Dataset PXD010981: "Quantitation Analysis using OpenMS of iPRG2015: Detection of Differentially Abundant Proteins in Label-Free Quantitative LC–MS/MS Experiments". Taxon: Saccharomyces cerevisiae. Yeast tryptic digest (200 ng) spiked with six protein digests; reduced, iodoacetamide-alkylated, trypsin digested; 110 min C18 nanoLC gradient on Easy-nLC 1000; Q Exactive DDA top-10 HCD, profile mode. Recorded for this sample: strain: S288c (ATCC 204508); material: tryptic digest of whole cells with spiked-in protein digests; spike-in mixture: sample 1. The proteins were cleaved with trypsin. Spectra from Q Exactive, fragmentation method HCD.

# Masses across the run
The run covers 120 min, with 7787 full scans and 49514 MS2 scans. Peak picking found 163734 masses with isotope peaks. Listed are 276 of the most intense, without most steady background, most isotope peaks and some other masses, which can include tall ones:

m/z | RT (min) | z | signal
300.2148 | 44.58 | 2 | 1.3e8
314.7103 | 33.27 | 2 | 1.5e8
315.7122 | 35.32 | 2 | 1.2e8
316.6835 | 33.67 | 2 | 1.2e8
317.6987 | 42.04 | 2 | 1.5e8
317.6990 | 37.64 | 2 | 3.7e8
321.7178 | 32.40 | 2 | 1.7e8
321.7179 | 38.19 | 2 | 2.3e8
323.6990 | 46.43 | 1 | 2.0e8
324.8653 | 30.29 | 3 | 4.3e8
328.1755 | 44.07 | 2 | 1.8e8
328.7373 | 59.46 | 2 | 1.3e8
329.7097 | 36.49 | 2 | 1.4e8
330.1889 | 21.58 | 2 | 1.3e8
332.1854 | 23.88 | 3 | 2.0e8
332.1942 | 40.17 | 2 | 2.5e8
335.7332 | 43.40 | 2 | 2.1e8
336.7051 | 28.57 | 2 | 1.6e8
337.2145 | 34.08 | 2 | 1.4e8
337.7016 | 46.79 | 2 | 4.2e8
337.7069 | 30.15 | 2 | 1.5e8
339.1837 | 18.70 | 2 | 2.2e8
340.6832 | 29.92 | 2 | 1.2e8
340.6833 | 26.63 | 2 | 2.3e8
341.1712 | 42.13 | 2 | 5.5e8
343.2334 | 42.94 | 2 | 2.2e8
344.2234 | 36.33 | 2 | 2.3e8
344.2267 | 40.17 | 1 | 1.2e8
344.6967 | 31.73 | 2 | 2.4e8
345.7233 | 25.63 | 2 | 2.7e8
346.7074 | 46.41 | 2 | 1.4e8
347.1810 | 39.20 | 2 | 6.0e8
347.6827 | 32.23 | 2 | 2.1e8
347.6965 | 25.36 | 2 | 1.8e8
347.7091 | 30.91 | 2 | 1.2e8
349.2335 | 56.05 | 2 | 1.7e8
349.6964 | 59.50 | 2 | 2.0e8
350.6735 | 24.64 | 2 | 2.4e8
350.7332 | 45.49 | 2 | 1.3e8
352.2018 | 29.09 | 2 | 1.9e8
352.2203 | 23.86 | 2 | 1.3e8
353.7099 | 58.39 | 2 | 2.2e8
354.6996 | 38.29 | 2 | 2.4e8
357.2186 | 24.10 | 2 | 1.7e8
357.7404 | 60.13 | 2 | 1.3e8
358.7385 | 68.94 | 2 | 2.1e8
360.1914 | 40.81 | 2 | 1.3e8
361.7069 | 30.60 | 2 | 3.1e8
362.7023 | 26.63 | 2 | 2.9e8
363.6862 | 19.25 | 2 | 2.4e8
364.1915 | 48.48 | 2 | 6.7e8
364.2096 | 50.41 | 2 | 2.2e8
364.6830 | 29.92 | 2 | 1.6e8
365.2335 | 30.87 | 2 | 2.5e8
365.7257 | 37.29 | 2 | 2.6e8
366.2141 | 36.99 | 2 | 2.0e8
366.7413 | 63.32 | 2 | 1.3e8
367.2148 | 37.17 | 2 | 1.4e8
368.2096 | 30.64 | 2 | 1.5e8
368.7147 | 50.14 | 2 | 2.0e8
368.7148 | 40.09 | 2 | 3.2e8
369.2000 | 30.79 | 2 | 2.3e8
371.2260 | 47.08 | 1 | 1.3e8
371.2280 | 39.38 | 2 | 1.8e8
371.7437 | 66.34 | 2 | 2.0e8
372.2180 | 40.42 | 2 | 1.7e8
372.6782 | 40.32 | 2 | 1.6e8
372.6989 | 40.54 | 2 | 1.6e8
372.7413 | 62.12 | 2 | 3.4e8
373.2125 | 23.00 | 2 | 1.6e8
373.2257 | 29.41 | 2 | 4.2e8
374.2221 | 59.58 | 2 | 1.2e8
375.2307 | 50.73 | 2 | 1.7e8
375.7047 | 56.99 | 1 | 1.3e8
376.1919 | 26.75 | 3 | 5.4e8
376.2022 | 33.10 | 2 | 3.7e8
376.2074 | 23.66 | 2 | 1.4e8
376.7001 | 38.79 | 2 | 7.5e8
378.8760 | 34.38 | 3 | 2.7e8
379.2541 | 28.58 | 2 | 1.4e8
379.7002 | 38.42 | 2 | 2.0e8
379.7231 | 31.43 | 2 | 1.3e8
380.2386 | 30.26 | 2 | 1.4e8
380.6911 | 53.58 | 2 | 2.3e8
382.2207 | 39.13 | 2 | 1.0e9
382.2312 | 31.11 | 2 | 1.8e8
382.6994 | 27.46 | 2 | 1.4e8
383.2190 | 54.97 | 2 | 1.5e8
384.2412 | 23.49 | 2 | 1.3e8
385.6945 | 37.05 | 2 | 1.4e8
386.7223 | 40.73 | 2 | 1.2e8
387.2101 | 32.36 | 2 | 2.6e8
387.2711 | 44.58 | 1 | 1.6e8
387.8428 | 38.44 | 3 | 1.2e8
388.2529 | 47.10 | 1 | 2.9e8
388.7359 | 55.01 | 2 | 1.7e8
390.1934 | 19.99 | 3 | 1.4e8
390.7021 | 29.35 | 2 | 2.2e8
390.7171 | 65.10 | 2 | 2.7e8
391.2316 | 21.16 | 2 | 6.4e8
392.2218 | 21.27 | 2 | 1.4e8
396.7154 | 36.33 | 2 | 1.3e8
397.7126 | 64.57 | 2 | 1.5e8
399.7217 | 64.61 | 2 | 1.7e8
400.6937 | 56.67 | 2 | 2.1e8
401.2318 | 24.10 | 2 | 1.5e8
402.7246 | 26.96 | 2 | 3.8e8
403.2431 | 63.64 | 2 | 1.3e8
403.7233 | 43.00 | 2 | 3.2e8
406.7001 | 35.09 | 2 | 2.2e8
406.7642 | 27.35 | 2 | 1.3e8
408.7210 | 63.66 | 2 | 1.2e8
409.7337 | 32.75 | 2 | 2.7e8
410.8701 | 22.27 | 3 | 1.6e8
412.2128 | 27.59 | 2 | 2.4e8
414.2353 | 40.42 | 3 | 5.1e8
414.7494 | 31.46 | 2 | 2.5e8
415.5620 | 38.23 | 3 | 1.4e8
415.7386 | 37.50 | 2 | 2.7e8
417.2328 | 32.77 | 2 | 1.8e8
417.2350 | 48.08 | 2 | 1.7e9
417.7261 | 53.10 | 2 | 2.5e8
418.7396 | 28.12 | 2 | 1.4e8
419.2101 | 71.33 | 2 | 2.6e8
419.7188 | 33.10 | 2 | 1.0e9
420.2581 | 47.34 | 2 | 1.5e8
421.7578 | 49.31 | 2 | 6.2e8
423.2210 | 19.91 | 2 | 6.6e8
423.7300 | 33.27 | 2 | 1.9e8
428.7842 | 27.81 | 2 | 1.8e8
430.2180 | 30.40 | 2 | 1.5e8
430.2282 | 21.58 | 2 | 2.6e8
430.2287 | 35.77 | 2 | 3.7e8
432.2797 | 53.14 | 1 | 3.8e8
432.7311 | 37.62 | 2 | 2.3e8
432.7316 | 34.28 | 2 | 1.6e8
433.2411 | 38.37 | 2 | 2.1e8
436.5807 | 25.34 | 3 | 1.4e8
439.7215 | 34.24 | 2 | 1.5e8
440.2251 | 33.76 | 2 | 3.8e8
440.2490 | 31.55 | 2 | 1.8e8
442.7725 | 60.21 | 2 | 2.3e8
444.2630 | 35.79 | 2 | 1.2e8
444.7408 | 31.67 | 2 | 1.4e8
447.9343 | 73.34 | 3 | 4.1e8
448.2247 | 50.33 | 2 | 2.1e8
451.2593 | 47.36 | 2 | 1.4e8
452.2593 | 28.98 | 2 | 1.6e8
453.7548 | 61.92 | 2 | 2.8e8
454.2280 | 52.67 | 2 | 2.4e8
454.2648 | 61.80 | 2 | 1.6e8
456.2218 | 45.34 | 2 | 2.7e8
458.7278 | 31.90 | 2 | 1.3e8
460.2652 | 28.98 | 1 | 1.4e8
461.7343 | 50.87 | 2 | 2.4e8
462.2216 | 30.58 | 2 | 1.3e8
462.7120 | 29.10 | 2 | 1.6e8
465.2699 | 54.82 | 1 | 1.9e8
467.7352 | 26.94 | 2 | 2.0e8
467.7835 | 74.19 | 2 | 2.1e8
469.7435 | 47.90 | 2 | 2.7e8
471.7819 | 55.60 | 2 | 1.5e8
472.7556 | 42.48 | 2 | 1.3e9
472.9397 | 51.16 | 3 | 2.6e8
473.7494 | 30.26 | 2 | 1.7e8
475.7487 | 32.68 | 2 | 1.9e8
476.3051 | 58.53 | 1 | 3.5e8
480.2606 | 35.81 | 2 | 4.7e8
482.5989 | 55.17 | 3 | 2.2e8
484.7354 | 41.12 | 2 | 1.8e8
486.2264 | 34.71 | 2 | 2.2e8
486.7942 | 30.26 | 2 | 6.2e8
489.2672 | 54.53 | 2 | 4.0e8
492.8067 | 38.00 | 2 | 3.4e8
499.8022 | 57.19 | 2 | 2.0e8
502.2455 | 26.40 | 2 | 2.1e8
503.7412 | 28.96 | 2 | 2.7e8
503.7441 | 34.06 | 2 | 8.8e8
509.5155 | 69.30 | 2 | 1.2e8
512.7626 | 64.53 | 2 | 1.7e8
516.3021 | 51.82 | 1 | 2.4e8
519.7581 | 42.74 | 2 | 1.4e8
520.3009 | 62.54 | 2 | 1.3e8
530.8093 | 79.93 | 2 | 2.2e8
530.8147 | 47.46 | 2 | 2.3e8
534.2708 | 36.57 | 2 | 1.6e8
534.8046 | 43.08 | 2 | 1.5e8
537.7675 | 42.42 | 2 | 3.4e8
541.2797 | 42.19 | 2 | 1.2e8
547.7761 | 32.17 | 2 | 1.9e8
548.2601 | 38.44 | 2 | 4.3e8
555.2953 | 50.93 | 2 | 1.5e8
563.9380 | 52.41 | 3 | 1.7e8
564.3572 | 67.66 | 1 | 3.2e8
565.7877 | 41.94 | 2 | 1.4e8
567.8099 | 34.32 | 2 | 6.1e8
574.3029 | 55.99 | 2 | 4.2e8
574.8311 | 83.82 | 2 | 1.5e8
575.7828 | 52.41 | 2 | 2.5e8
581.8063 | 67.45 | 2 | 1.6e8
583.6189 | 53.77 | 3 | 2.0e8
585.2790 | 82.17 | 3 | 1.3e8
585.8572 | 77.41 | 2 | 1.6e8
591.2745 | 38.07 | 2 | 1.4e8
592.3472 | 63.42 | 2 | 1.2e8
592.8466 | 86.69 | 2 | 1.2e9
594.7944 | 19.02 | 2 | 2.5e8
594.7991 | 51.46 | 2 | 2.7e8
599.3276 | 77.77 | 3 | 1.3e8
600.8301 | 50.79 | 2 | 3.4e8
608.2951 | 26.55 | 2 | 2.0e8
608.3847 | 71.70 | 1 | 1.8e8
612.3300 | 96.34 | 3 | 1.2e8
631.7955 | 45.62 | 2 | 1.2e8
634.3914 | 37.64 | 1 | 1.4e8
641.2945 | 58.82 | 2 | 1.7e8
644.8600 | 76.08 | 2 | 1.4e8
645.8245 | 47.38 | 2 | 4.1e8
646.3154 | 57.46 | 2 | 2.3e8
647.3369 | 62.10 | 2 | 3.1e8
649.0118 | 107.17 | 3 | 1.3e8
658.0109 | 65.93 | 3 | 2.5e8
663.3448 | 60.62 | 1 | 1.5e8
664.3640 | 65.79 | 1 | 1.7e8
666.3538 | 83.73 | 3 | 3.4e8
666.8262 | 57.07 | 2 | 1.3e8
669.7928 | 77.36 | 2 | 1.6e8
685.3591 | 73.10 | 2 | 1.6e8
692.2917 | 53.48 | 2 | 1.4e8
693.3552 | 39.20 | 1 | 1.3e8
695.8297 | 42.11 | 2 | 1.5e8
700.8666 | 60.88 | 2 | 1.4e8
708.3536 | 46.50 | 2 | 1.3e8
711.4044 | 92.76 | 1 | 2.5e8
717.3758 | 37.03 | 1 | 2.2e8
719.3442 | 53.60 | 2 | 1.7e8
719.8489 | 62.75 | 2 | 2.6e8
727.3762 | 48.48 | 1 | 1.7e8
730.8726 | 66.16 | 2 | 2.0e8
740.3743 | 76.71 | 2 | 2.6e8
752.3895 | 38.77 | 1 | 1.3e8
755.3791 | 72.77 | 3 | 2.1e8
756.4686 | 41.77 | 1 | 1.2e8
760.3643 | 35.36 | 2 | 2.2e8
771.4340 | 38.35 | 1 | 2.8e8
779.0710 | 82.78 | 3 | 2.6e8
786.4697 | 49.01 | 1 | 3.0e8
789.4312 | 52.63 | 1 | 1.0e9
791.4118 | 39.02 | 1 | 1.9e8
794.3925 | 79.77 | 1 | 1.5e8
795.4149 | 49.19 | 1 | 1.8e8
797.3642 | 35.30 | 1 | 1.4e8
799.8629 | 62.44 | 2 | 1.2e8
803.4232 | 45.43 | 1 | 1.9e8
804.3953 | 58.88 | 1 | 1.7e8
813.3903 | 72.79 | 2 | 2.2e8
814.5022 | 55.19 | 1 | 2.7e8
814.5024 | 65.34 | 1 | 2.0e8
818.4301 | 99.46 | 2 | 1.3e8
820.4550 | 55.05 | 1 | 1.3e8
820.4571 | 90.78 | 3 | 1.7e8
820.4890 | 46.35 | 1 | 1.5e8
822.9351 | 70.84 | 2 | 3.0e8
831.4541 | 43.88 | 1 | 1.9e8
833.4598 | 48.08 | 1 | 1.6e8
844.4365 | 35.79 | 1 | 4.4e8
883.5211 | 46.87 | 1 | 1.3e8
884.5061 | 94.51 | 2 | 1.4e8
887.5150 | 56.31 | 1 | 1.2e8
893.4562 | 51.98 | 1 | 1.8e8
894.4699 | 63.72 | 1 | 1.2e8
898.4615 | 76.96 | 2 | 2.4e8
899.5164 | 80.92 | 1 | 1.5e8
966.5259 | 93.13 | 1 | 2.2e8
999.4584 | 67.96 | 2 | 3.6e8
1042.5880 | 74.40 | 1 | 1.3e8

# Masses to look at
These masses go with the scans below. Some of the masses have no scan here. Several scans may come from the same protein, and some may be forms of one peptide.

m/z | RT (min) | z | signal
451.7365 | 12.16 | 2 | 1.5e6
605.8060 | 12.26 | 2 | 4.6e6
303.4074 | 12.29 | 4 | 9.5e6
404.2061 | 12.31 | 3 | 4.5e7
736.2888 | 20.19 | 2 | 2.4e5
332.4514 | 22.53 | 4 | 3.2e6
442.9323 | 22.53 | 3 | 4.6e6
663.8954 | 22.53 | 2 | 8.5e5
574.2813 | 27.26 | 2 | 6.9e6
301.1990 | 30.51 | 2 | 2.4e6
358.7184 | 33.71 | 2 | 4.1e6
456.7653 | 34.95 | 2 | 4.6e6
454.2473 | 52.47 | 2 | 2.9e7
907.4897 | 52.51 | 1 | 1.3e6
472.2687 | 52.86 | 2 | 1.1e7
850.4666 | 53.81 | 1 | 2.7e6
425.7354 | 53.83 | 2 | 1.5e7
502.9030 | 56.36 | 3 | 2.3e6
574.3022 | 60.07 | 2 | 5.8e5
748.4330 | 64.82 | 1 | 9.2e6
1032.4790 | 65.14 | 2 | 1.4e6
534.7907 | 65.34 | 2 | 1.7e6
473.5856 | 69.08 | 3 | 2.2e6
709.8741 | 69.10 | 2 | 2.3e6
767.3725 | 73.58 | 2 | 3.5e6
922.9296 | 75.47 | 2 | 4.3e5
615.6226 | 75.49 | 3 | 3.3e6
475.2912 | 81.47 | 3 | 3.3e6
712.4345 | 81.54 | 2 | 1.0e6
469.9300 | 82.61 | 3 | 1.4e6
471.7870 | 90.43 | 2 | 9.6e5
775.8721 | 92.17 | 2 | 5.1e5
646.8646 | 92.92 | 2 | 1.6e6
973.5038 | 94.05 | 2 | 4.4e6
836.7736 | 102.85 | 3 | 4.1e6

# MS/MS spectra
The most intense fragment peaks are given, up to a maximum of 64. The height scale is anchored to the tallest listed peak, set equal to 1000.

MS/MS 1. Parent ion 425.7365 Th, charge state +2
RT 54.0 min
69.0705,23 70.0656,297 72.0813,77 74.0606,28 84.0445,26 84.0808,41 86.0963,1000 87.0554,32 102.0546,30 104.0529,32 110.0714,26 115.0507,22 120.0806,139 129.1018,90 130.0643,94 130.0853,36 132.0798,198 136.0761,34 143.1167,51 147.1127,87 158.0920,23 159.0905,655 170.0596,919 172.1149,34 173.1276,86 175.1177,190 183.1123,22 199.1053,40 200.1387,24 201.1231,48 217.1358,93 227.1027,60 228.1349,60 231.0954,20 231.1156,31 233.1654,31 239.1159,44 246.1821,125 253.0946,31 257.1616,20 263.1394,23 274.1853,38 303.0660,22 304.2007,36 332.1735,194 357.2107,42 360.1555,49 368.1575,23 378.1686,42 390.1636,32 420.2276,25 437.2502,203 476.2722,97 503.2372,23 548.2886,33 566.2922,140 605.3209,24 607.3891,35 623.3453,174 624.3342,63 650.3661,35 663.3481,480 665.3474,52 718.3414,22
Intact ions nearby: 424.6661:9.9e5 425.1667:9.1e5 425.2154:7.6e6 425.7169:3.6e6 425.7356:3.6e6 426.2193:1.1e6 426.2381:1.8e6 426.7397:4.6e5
Matches:
1. GGIFTEVK: 98%
Annotation:
immonium V 72.0813
immonium T 74.0606
immonium E-18 84.0445
immonium K-17 84.0808
immonium L/I 86.0963
a2 87.0554
immonium E 102.0546
b2 115.0507
immonium F 120.0806
y1-18 129.1018
y1-17 130.0853
y1 147.1127
a3 200.1387
b3 228.1349
y2 246.1821
y3-18 357.2107
internal FTE-18 360.1555
internal FTE 378.1686
y4 476.2722
y5 623.3453

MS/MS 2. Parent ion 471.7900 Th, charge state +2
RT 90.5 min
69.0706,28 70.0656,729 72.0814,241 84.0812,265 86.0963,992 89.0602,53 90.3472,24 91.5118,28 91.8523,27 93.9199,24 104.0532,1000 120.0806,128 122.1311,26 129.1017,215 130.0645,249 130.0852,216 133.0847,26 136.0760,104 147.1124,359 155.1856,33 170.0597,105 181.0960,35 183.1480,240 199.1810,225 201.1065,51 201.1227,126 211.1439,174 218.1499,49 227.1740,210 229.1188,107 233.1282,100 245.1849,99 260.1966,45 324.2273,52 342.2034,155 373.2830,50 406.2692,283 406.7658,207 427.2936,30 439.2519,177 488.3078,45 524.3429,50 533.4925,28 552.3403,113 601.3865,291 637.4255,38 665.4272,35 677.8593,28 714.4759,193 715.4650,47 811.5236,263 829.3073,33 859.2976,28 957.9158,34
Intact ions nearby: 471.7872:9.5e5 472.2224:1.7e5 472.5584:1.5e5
Matches:
1. MPLLDIIK: 90%
Annotation:
immonium P 70.0656
immonium K-17 84.0812
immonium L/I 86.0963
immonium M 104.0532
y1-18 129.1017
y1-17 130.0852
y1 147.1124
internal PL-28 183.1480
internal LL-28 199.1810
a2 201.1065
internal LD-28 201.1227
internal PL 211.1439
internal LL 227.1740
internal LD 229.1188
y2 260.1966
internal PLL 324.2273
internal LLD 342.2034
y3 373.2830
y7^2+ 406.2692
internal PLLD 439.2519
y4 488.3078
internal PLLDI 552.3403
y5 601.3865
internal PLLDII 665.4272
y6 714.4759
y7 811.5236

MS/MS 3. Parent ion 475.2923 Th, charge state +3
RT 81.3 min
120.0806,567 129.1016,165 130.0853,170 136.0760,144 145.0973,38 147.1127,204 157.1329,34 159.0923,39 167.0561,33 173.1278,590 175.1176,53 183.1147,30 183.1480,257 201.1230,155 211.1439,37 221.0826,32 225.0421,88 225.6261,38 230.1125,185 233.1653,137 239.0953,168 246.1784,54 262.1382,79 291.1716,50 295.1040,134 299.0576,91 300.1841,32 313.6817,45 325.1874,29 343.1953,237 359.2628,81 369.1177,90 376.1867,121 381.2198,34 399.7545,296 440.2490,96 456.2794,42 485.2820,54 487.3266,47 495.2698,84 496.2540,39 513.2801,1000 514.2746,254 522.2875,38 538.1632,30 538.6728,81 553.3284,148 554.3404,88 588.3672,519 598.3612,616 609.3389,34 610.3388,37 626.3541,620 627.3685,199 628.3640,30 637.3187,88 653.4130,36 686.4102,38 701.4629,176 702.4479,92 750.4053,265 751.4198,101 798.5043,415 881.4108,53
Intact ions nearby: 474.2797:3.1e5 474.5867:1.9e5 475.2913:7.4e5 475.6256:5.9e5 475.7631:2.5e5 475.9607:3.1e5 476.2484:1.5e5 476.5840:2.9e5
Matches:
1. ERLNLPITQLVK: 99%
Annotation:
y1-18 129.1016
y1-17 130.0853
y1 147.1127
y2 246.1784
b5^2+ 313.6817
internal NLP 325.1874
internal ITQ 343.1953
y3 359.2628
b3-18 381.2198
y7^2+ 399.7545
internal PITQ 440.2490
internal ITQL 456.2794
a4 485.2820
y4 487.3266
b4-18 495.2698
b4-17 496.2540
b4 513.2801
internal PITQL 553.3284
y5 588.3672
a5 598.3612
b5-17 609.3389
b5 626.3541
y6 701.4629
y7 798.5043

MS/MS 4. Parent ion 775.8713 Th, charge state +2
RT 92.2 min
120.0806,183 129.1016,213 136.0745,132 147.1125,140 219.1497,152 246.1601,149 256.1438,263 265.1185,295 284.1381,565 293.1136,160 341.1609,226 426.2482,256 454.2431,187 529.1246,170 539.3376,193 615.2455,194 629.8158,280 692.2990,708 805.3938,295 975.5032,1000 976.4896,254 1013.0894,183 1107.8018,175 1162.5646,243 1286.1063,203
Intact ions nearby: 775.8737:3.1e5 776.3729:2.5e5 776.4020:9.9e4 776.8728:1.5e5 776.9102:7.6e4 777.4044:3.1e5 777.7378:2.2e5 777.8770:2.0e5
Matches:
1. EYPWGIISIDDDK: 90%
Annotation:
y1-18 129.1016
immonium Y 136.0745
y1 147.1125
internal PW-28 256.1438
a2 265.1185
internal PW 284.1381
b2 293.1136
internal PWG 341.1609
internal PWGI 454.2431
b5-18 615.2455
y11^2+ 629.8158
y6 692.2990
y7 805.3938
y9 975.5032

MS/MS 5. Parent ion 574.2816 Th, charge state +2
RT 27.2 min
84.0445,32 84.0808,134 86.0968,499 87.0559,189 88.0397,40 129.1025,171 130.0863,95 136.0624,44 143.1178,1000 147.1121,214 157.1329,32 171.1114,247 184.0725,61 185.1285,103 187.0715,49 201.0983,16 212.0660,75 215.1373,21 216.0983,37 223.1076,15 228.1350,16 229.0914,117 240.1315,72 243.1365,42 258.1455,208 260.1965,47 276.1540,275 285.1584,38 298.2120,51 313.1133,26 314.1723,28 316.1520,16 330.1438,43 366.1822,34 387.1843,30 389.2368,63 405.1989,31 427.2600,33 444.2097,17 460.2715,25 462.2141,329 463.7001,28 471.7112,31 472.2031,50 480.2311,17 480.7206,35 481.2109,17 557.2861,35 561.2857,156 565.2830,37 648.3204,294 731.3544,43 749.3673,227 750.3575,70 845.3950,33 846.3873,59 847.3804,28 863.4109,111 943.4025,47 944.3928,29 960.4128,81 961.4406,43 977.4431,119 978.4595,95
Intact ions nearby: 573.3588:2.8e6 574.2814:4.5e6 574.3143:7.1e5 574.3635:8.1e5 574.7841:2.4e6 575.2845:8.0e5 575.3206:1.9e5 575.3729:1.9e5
Matches:
1. GLNNTSVGEEK: 99%
Annotation:
immonium E-18 84.0445
immonium K-17 84.0808
immonium L/I 86.0968
immonium N 87.0559
y1-18 129.1025
y1-17 130.0863
a2 143.1178
y1 147.1121
b2 171.1114
internal GE 187.0715
internal NN-28 201.0983
internal NT 216.0983
internal LN 228.1350
internal NN 229.0914
y2-18 258.1455
y2 276.1540
b3 285.1584
y6-17^2+ 316.1520
y7-18^2+ 366.1822
y3-18 387.1843
y3 405.1989
y4-18 444.2097
y4 462.2141
y9-18^2+ 480.2311
y9-17^2+ 480.7206
y5 561.2857
precursor-18^2+ 565.2830
y6 648.3204
y7-18 731.3544
y7 749.3673
y8-18 845.3950
y8-17 846.3873
y8 863.4109
y9-17 960.4128
y9 977.4431

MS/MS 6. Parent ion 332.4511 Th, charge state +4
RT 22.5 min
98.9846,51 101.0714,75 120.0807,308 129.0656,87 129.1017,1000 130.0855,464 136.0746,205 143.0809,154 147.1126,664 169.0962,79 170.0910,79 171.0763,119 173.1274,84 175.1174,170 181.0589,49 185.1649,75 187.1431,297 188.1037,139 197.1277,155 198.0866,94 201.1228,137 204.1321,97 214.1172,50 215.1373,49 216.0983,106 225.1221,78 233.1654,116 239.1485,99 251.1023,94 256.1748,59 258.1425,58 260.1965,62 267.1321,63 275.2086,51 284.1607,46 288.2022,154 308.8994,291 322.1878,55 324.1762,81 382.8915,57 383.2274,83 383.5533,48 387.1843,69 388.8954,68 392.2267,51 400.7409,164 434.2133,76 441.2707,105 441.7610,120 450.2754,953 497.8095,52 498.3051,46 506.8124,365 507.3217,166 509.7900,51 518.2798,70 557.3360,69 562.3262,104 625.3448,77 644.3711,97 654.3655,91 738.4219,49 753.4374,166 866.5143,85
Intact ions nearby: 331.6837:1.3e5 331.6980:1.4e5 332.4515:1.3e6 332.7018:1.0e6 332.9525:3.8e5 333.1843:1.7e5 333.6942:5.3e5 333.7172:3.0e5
Matches:
1. VNTLVRPNGTKK: 99%
Annotation:
y1-18 129.1017
y1-17 130.0855
y1 147.1126
b2 214.1172
y2 275.2086
y7-17^2+ 392.2267
y7^2+ 400.7409
y8-18^2+ 441.2707
y8-17^2+ 441.7610
y8^2+ 450.2754
y9-18^2+ 497.8095
y9-17^2+ 498.3051
y9^2+ 506.8124
b10-17^2+ 518.2798
y10^2+ 557.3360
y6 644.3711

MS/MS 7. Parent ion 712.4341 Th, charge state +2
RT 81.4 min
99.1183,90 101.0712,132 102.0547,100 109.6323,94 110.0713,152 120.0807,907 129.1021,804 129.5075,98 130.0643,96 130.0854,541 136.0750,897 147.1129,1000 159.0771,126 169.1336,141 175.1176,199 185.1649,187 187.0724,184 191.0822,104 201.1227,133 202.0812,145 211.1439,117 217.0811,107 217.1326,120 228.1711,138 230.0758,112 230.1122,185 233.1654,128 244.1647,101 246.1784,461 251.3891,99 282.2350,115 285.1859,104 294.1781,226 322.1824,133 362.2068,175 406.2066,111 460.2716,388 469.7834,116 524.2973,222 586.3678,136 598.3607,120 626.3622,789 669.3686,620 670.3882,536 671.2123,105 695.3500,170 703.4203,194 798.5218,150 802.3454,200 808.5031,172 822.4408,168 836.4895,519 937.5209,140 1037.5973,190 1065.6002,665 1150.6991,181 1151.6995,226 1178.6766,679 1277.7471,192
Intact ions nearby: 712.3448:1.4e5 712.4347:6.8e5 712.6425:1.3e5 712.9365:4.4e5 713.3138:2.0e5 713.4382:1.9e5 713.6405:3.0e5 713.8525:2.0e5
Same neutral mass as scan 3, in a different charge state and at about the same time. Recurring here: that scan's b5, y1 and y2.
Matches:
1. ERLNLPITQLVK: 98%
Annotation:
immonium Q 101.0712
a1 102.0547
y1-18 129.1021
y1-17 130.0854
y1 147.1129
y2-18 228.1711
y2 246.1784
b6^2+ 362.2068
b8-18^2+ 460.2716
b9-18^2+ 524.2973
a5 598.3607
b5 626.3622
precursor-18^2+ 703.4203
a7 808.5031
b7 836.4895
b8 937.5209
a9 1037.5973
b9 1065.6002
b10 1178.6766
b11 1277.7471

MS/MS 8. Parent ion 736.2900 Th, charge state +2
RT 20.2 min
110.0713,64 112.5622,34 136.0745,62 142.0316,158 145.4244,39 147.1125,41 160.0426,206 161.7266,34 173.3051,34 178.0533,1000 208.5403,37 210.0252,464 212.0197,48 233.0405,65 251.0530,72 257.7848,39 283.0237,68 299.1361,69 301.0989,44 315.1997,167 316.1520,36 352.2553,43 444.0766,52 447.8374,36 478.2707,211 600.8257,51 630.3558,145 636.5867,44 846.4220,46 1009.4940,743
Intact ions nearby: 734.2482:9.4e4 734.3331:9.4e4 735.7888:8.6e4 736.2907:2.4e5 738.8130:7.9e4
Matches: no peptide assigned

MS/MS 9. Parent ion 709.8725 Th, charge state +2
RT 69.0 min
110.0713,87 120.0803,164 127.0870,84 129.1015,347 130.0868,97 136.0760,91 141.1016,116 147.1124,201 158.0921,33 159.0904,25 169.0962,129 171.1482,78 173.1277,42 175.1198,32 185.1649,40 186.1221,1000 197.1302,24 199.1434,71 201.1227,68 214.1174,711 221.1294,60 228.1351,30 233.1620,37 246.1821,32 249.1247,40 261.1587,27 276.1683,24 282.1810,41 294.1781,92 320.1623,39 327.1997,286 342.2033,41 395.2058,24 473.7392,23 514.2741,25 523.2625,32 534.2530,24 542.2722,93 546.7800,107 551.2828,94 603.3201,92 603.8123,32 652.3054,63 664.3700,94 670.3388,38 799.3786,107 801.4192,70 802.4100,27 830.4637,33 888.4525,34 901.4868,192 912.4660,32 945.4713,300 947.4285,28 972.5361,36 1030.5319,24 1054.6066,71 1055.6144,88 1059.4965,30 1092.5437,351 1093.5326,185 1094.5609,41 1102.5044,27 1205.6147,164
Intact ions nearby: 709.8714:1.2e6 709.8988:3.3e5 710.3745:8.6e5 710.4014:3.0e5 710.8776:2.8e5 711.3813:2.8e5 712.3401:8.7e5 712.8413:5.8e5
Matches:
1. NVLFGSHLQEFK: 99%
Annotation:
immonium H 110.0713
immonium F 120.0803
y1-18 129.1015
y1-17 130.0868
y1 147.1124
a2 186.1221
b2 214.1174
internal LF-28 233.1620
internal LF 261.1587
y2-18 276.1683
y2 294.1781
b3 327.1997
b5-17 514.2741
y4-17 534.2530
y9^2+ 546.7800
y4 551.2828
y10^2+ 603.3201
y5 664.3700
y6 801.4192
y7 888.4525
y8 945.4713
y9 1092.5437
y10 1205.6147

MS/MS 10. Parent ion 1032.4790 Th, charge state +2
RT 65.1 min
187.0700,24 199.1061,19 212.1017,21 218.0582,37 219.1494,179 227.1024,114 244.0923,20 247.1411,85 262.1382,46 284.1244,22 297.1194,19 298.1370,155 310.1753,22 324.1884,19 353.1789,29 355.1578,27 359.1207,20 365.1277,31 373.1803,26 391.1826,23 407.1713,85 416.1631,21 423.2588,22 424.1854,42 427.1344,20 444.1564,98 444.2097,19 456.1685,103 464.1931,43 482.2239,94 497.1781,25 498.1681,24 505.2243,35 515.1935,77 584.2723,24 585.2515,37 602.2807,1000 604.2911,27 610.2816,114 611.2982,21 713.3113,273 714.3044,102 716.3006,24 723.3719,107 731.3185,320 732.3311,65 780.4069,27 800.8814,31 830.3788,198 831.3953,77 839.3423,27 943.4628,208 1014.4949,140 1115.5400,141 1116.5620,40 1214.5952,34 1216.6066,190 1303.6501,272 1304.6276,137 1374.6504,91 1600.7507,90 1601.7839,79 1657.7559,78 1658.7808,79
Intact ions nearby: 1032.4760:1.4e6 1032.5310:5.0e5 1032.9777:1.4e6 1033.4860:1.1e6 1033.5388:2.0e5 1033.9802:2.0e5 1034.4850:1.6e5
Matches:
1. FVC[+57.0215]GPEASTTALVEPNEDK: 99%
Annotation:
internal PE-28 199.1061
internal PN 212.1017
internal C[+57.0215]G 218.0582
a2 219.1494
internal PE 227.1024
internal NE 244.0923
b2 247.1411
y2 262.1382
internal PEA 298.1370
internal GPEA 355.1578
y3 391.1826
b3 407.1713
internal PNED 456.1685
b4 464.1931
y4 505.2243
y5-18 584.2723
y5-17 585.2515
y5 602.2807
y6-18 713.3113
y6-17 714.3044
y6 731.3185
y15^2+ 800.8814
y7 830.3788
y8 943.4628
y9 1014.4949
y10 1115.5400
y11 1216.6066
y12 1303.6501
y13 1374.6504
y15 1600.7507
y16 1657.7559

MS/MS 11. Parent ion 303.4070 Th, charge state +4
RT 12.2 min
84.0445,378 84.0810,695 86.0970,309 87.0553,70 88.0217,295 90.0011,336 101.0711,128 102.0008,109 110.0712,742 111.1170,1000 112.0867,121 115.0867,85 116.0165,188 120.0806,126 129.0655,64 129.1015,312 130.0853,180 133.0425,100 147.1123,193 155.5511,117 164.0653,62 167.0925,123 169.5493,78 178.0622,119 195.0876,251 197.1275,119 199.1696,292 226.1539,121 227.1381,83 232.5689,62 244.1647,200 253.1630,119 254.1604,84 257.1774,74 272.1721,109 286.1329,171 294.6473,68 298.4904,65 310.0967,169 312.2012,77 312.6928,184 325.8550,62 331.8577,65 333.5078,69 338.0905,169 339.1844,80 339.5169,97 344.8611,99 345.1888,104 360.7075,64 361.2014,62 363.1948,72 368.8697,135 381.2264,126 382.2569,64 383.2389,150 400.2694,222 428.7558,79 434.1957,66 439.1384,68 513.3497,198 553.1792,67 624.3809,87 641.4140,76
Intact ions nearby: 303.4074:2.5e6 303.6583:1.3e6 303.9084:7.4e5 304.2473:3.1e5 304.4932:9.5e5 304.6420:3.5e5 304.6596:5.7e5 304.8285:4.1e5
Matches:
1. C[+57.0215]GHTNQLRPK: 99%
Annotation:
immonium Q-17 84.0445
immonium K-17 84.0810
immonium L/I 86.0970
immonium N 87.0553
immonium Q 101.0711
immonium H 110.0712
immonium R-17 112.0867
y1-18 129.1015
y1-17 130.0853
a1 133.0425
y1 147.1123
b3^2+ 178.0622
y2-18 226.1539
y2-17 227.1381
y2 244.1647
y4^2+ 257.1774
y5-17^2+ 312.6928
y8^3+ 331.8577
y3-18 382.2569
y3-17 383.2389
y3 400.2694
y7^2+ 428.7558
y4 513.3497
b5-17 553.1792
y5-17 624.3809
y5 641.4140

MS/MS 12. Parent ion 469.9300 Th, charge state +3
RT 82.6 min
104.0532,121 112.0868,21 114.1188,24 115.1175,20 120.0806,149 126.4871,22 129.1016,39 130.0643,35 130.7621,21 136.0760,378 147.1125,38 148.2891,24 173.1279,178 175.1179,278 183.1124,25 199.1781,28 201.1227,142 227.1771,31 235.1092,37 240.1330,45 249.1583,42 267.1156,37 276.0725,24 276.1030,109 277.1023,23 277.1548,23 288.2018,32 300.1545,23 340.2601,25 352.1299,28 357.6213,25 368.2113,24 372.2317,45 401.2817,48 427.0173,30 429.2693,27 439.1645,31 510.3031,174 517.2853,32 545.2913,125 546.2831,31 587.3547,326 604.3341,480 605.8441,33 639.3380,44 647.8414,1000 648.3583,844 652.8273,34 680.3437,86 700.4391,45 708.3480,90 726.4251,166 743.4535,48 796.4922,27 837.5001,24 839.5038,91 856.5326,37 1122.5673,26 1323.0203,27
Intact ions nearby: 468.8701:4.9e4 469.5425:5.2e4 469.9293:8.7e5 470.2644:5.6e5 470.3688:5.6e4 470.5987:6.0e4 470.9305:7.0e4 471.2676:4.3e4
Matches: unknown

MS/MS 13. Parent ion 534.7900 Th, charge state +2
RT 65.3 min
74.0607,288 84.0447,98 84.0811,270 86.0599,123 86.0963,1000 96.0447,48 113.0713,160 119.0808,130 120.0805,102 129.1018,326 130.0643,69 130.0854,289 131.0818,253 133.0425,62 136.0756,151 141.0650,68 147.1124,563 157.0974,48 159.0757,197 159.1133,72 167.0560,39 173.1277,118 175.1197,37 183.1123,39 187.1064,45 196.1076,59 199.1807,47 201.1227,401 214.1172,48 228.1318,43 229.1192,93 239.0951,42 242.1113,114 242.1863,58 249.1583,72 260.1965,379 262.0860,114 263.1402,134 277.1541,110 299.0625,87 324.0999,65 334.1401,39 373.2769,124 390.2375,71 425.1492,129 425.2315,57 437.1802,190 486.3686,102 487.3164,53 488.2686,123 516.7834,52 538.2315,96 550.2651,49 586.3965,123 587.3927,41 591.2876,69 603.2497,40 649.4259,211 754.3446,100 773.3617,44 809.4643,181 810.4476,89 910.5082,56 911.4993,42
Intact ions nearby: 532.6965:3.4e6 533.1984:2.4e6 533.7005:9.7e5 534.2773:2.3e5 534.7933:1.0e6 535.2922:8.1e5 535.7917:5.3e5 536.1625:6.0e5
Matches:
1. GTTC[+57.0215]YLILK: 99%
Annotation:
immonium T 74.0607
immonium K-17 84.0811
immonium L/I 86.0963
y1-18 129.1018
y1-17 130.0854
a2 131.0818
immonium C(cam) 133.0425
immonium Y 136.0756
b2-18 141.0650
y1 147.1124
b2 159.0757
b3-18 242.1113
y2-18 242.1863
internal YL-28 249.1583
y2 260.1965
internal TC[+57.0215] 262.0860
internal YL 277.1541
internal C[+57.0215]Y 324.0999
y3 373.2769
internal YLI 390.2375
internal TC[+57.0215]Y 425.1492
y4 486.3686
internal TC[+57.0215]YL 538.2315
internal C[+57.0215]YLI 550.2651
y5 649.4259
y6 809.4643
y7 910.5082

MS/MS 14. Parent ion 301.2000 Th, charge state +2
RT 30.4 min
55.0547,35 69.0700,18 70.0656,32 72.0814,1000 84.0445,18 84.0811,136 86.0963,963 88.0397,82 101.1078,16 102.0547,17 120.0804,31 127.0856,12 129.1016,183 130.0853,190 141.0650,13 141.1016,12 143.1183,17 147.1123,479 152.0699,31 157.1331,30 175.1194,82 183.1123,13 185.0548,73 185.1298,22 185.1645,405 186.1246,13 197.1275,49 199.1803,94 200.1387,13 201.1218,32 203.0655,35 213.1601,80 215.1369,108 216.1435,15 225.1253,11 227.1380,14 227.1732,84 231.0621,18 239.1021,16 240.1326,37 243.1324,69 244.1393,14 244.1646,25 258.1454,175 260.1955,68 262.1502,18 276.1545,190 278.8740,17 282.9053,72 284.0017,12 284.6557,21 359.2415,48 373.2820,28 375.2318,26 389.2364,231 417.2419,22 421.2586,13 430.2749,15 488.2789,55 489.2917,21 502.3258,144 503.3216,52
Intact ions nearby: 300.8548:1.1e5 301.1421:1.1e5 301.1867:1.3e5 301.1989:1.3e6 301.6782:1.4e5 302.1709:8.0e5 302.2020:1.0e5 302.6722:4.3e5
Matches: no confident match

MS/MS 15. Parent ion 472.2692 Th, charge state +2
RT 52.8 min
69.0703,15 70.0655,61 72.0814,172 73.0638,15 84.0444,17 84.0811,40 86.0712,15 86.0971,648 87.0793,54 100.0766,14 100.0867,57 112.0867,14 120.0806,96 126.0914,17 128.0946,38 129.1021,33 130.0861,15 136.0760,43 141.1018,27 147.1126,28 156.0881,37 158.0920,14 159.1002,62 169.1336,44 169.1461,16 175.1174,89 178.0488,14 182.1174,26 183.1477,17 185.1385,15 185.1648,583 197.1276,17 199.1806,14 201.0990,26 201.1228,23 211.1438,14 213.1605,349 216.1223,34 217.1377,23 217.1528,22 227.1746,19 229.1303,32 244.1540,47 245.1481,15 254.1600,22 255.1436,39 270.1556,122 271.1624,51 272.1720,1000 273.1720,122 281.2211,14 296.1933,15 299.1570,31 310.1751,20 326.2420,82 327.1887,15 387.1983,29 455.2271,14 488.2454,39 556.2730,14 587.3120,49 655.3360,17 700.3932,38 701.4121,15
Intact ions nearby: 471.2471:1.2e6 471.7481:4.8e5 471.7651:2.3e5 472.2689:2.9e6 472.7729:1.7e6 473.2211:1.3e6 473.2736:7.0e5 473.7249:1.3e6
Matches: unassigned

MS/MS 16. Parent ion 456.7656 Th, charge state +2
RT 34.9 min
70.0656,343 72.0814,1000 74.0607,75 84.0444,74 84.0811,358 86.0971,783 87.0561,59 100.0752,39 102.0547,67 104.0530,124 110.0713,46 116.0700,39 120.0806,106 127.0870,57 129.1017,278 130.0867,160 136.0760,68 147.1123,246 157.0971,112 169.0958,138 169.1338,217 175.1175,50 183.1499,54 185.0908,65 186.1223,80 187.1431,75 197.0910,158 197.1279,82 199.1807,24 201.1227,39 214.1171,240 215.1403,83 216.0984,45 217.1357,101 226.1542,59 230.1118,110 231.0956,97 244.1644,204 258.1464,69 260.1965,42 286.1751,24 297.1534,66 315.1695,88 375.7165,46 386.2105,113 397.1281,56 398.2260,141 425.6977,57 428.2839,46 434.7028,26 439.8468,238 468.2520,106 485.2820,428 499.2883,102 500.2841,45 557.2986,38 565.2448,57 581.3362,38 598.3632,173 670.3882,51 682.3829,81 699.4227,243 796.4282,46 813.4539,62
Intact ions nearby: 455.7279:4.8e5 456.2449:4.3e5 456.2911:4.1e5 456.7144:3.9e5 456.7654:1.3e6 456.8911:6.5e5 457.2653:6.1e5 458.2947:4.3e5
Matches:
1. VNTLVRPN: 99%
Annotation:
immonium P 70.0656
immonium V 72.0814
immonium T 74.0607
immonium L/I 86.0971
immonium N 87.0561
a2 186.1223
b2-17 197.0910
b2 214.1171
internal NT 216.0984
y2 230.1118
b3-18 297.1534
b3 315.1695
y3 386.2105
y7-18^2+ 398.2260
y4-17 468.2520
y4 485.2820
y5-17 581.3362
y5 598.3632
y6-17 682.3829
y6 699.4227
y7-17 796.4282
y7 813.4539

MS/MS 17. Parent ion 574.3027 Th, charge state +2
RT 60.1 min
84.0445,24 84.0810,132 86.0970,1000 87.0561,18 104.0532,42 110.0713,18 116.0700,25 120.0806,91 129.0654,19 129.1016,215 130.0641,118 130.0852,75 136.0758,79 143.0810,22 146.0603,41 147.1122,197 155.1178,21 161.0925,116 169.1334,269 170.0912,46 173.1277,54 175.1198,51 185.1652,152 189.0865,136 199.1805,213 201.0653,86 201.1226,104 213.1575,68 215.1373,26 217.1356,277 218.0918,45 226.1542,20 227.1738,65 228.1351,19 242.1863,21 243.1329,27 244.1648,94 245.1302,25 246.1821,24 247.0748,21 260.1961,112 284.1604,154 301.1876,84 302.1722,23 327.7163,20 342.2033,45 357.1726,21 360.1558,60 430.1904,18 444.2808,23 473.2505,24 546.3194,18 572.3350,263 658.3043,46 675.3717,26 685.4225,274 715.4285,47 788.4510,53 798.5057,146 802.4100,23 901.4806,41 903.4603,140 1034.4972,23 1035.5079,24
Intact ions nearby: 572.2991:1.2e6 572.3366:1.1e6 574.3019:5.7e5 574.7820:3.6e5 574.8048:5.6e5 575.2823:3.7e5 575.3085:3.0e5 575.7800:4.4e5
Matches:
1. IMDIESNVVK: 99%
Annotation:
immonium E-18 84.0445
immonium K-17 84.0810
immonium L/I 86.0970
immonium N 87.0561
immonium M 104.0532
y1-18 129.1016
y1-17 130.0852
y1 147.1122
a2 217.1356
b2 245.1302
y2 246.1821
b3 360.1558
internal ESNV 430.1904
b4 473.2505
y5 546.3194
y6 675.3717
y7 788.4510
y8 903.4603

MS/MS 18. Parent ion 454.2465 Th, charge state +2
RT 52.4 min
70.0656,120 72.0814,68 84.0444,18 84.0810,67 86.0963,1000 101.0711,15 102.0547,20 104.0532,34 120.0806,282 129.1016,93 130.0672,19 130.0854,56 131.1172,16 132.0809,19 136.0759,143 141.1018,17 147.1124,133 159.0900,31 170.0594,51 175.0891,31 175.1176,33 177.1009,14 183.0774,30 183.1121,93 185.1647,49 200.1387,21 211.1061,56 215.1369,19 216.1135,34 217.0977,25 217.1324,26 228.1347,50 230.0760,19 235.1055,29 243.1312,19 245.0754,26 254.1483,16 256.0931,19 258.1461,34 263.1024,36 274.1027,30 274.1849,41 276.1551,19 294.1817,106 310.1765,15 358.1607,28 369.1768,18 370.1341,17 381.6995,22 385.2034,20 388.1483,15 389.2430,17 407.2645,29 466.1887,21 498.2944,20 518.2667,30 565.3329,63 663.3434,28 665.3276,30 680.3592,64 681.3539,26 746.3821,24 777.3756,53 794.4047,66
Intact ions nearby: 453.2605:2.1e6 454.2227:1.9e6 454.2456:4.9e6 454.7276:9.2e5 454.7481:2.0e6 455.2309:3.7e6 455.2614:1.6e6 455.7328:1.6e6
Matches:
1. LNDGTLFK: 99%
Annotation:
immonium K-17 84.0810
immonium L/I 86.0963
immonium F 120.0806
y1-18 129.1016
y1-17 130.0854
y1 147.1124
a2 200.1387
b2-17 211.1061
internal TL 215.1369
b2 228.1347
internal ND 230.0760
internal DGT-18 256.0931
internal DGT 274.1027
y2 294.1817
internal NDGT 388.1483
y3 407.2645
y5 565.3329
y6 680.3592
y7-17 777.3756
y7 794.4047

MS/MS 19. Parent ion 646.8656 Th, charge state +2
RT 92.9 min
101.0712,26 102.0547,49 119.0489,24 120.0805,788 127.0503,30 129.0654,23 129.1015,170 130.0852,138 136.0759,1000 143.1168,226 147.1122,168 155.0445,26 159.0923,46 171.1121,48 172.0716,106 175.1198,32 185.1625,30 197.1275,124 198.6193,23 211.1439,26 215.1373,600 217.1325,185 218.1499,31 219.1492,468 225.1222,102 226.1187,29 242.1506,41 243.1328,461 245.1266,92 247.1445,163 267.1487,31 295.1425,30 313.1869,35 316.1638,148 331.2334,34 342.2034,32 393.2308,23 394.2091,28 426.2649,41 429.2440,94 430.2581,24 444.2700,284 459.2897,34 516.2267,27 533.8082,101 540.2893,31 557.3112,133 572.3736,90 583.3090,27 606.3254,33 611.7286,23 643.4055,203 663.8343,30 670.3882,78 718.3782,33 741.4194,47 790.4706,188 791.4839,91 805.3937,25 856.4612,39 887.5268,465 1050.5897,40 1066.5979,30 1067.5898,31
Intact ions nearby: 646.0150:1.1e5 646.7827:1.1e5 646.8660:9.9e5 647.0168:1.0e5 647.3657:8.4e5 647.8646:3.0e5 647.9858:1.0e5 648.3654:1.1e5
Matches:
1. ELYPFALQLAK: 99%
Annotation:
immonium Q 101.0712
a1 102.0547
immonium F 120.0805
y1-18 129.1015
y1-17 130.0852
immonium Y 136.0759
y1 147.1122
a2 215.1373
internal PF-28 217.1325
y2 218.1499
b2-18 225.1222
internal LQ 242.1506
b2 243.1328
internal PF 245.1266
internal ALQ 313.1869
internal PFA 316.1638
y3 331.2334
internal PFAL 429.2440
y8^2+ 444.2700
y4 459.2897
y5 572.3736
y6 643.4055
internal PFALQL 670.3882
y7 790.4706
y8 887.5268
y9 1050.5897

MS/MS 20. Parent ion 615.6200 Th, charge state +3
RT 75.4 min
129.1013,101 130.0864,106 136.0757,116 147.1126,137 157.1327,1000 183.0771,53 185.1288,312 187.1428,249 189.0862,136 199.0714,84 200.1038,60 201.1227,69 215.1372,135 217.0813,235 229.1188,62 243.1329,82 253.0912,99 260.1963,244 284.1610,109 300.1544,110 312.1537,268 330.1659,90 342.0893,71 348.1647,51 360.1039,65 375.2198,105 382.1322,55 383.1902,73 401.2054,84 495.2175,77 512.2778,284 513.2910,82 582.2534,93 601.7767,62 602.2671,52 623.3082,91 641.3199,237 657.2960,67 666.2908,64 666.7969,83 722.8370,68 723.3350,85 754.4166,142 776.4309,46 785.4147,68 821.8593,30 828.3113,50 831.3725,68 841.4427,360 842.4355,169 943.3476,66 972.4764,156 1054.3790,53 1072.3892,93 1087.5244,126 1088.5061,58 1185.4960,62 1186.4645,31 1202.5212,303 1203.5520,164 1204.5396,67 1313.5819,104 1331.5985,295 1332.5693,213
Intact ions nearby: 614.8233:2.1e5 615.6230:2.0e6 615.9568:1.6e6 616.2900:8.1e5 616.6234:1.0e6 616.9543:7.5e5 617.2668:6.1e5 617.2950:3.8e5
Matches:
1. ALDTIEDDMSIEHDLK: 99%
Annotation:
y1-18 129.1013
y1-17 130.0864
y1 147.1126
a2 157.1327
b2 185.1288
internal TI-28 187.1428
internal DT-28 189.0862
internal DT-18 199.0714
internal SI 201.1227
internal TI 215.1372
internal DT 217.0813
internal LD 229.1188
internal IE 243.1329
internal HD 253.0912
y2 260.1963
b3 300.1544
internal LDT-18 312.1537
internal LDT 330.1659
internal EDD 360.1039
y3 375.2198
internal EHD 382.1322
b4-18 383.1902
b4 401.2054
internal IEHD 495.2175
y4 512.2778
y10^2+ 601.7767
y5-18 623.3082
y5 641.3199
y11-18^2+ 657.2960
y11^2+ 666.2908
y11^2+ isotope 666.7969
y12^2+ 722.8370
y12^2+ isotope 723.3350
y6 754.4166
y14-18^2+ 821.8593
y7 841.4427
y8 972.4764
y9 1087.5244
y10-17 1185.4960
y10 1202.5212
b11 1204.5396
y11-18 1313.5819
y11 1331.5985

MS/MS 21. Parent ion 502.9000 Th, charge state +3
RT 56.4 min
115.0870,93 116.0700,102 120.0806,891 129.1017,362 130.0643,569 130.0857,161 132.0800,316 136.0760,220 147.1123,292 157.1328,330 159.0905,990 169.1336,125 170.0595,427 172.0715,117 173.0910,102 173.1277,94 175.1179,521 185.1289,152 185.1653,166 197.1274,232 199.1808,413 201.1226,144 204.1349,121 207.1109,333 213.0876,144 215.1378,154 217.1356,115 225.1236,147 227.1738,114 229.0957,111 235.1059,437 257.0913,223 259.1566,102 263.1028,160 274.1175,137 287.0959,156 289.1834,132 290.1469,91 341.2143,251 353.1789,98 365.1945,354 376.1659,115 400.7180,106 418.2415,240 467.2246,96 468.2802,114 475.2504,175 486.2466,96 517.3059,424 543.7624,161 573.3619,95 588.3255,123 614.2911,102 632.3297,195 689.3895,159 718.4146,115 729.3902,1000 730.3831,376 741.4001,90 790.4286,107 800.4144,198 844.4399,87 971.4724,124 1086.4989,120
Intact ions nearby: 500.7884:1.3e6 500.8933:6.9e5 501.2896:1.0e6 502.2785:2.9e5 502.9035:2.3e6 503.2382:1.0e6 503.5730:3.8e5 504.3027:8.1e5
Matches:
1. WSFDGNAPDVKDR: 90%
Annotation:
immonium F 120.0806
immonium W 159.0905
y1 175.1179
y4^2+ 259.1566
b2 274.1175
internal DGN 287.0959
y2 290.1469
y6^2+ 365.1945
y7^2+ 400.7180
y3 418.2415
y9^2+ 486.2466
y4 517.3059
y10^2+ 543.7624
y5 632.3297
y6 729.3902
y7 800.4144
y9 971.4724
y10 1086.4989

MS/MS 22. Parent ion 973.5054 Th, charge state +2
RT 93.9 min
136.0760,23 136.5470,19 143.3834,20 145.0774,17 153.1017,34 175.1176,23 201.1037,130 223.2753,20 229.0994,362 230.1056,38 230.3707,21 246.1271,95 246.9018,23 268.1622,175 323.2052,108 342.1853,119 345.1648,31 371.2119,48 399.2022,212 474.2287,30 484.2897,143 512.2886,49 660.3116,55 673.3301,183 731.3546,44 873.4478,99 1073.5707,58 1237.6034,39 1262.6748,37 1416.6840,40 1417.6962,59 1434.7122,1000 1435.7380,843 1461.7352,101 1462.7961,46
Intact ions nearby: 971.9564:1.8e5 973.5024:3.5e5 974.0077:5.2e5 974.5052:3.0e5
Matches:
1. GLPMIPTYVTSLPNGTER: 90%
Annotation:
immonium Y 136.0760
b2-18 153.1017
y1 175.1176
internal PM-28 201.1037
internal PM 229.0994
b3 268.1622
b4 399.2022
a5 484.2897
b5 512.2886
y6 673.3301
b8 873.4478
b10 1073.5707
y13-18 1416.6840
y13-17 1417.6962
y13 1434.7122

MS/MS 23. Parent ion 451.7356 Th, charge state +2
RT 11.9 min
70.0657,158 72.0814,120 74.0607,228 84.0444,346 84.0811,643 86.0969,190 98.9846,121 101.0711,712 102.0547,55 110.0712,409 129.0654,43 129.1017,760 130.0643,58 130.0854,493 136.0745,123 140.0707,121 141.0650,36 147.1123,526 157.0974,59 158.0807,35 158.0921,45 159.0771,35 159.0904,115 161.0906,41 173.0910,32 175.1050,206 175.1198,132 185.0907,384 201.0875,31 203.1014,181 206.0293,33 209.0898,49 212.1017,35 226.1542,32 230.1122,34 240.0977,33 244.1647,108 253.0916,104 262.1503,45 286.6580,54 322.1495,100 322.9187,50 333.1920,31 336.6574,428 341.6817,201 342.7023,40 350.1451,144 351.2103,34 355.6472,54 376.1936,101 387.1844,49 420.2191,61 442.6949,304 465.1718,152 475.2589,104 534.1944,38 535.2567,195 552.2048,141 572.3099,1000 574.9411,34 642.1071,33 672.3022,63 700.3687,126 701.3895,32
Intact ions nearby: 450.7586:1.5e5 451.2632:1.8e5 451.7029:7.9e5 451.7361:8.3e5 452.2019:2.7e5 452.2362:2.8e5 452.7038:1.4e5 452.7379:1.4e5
Matches:
1. TTQPVNSR: 99%
Annotation:
immonium P 70.0657
immonium V 72.0814
a1 74.0607
immonium Q-17 84.0444
immonium Q 101.0711
y1-17 158.0921
a2 175.1050
y1 175.1198
b2-18 185.0907
b2 203.1014
y2 262.1503
y5^2+ 286.6580
y6-18^2+ 341.6817
y3 376.1936
y4 475.2589
y5 572.3099
y6 700.3687

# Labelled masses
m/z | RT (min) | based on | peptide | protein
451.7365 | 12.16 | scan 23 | TTQPVNSR | UBA1
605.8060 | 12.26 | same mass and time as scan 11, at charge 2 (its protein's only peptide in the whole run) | C[+57.0215]GHTNQLRPK | RPL40A (rests on one peptide)
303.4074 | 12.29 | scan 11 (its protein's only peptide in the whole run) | C[+57.0215]GHTNQLRPK | RPL40A (rests on one peptide)
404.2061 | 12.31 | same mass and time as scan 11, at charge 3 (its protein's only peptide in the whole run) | C[+57.0215]GHTNQLRPK | RPL40A (rests on one peptide)
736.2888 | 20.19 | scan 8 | unassigned | -
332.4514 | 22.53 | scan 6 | VNTLVRPNGTKK | RPL25
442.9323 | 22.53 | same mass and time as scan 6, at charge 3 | VNTLVRPNGTKK | RPL25
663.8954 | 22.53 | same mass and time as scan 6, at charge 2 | VNTLVRPNGTKK | RPL25
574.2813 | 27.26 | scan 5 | GLNNTSVGEEK | EMI2
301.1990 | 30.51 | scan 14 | unassigned | -
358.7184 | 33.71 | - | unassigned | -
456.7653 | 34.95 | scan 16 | VNTLVRPN | RPL25
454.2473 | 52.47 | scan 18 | LNDGTLFK | UBA1
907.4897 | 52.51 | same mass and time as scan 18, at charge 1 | LNDGTLFK | UBA1
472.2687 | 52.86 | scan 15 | unassigned | -
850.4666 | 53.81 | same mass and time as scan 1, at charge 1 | GGIFTEVK | UBA1
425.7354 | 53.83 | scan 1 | GGIFTEVK | UBA1
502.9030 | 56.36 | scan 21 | WSFDGNAPDVKDR | ERG9
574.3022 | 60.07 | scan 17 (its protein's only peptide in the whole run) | IMDIESNVVK | YGR283C (rests on one peptide)
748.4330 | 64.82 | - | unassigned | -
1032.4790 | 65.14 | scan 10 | FVC[+57.0215]GPEASTTALVEPNEDK | SPE2
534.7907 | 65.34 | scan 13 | GTTC[+57.0215]YLILK | ERG9
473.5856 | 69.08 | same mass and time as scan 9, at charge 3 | NVLFGSHLQEFK | SHS1
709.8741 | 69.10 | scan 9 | NVLFGSHLQEFK | SHS1
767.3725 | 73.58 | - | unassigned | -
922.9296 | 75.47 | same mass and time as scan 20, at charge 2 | ALDTIEDDMSIEHDLK | ERG9
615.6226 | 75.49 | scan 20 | ALDTIEDDMSIEHDLK | ERG9
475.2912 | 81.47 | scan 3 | ERLNLPITQLVK | UBA1
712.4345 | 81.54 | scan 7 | ERLNLPITQLVK | UBA1
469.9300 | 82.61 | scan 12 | unassigned | -
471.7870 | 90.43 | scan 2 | MPLLDIIK | PEP5
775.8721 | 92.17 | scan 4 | EYPWGIISIDDDK | SHS1
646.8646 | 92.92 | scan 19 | ELYPFALQLAK | PEP5
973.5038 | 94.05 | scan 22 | GLPMIPTYVTSLPNGTER | EMI2
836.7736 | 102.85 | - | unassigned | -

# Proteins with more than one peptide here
- Scans 1, 3, 7, 18 and 23: 4 peptides of Ubiquitin-activating enzyme E1 1 (UBA1, P22515). These scans cover residues 222-229, 252-259, 409-416 and 976-987 of its 1024 residues.
- Scans 2 and 19: 2 peptides of E3 ubiquitin-protein ligase PEP5 (PEP5, P12868). These scans cover residues 363-373 and 853-860 of its 1029 residues.
- Scans 4 and 9: 2 peptides of Seventh homolog of septin 1 (SHS1, Q07657). These scans cover residues 289-301 and 310-321 of its 551 residues.
- Scans 5 and 22: 2 peptides of Putative glucokinase-2 (EMI2, Q04409). These scans cover residues 46-56 and 61-78 of its 500 residues.
- Scans 6 and 16: 2 peptides of Large ribosomal subunit protein uL23 (RPL25, P04456). These scans cover residues 110-121 of its 142 residues.
- Scans 13, 20 and 21: 3 peptides of Squalene synthase ERG9 (ERG9, P29704). These scans cover residues 77-92, 108-120 and 326-334 of its 444 residues.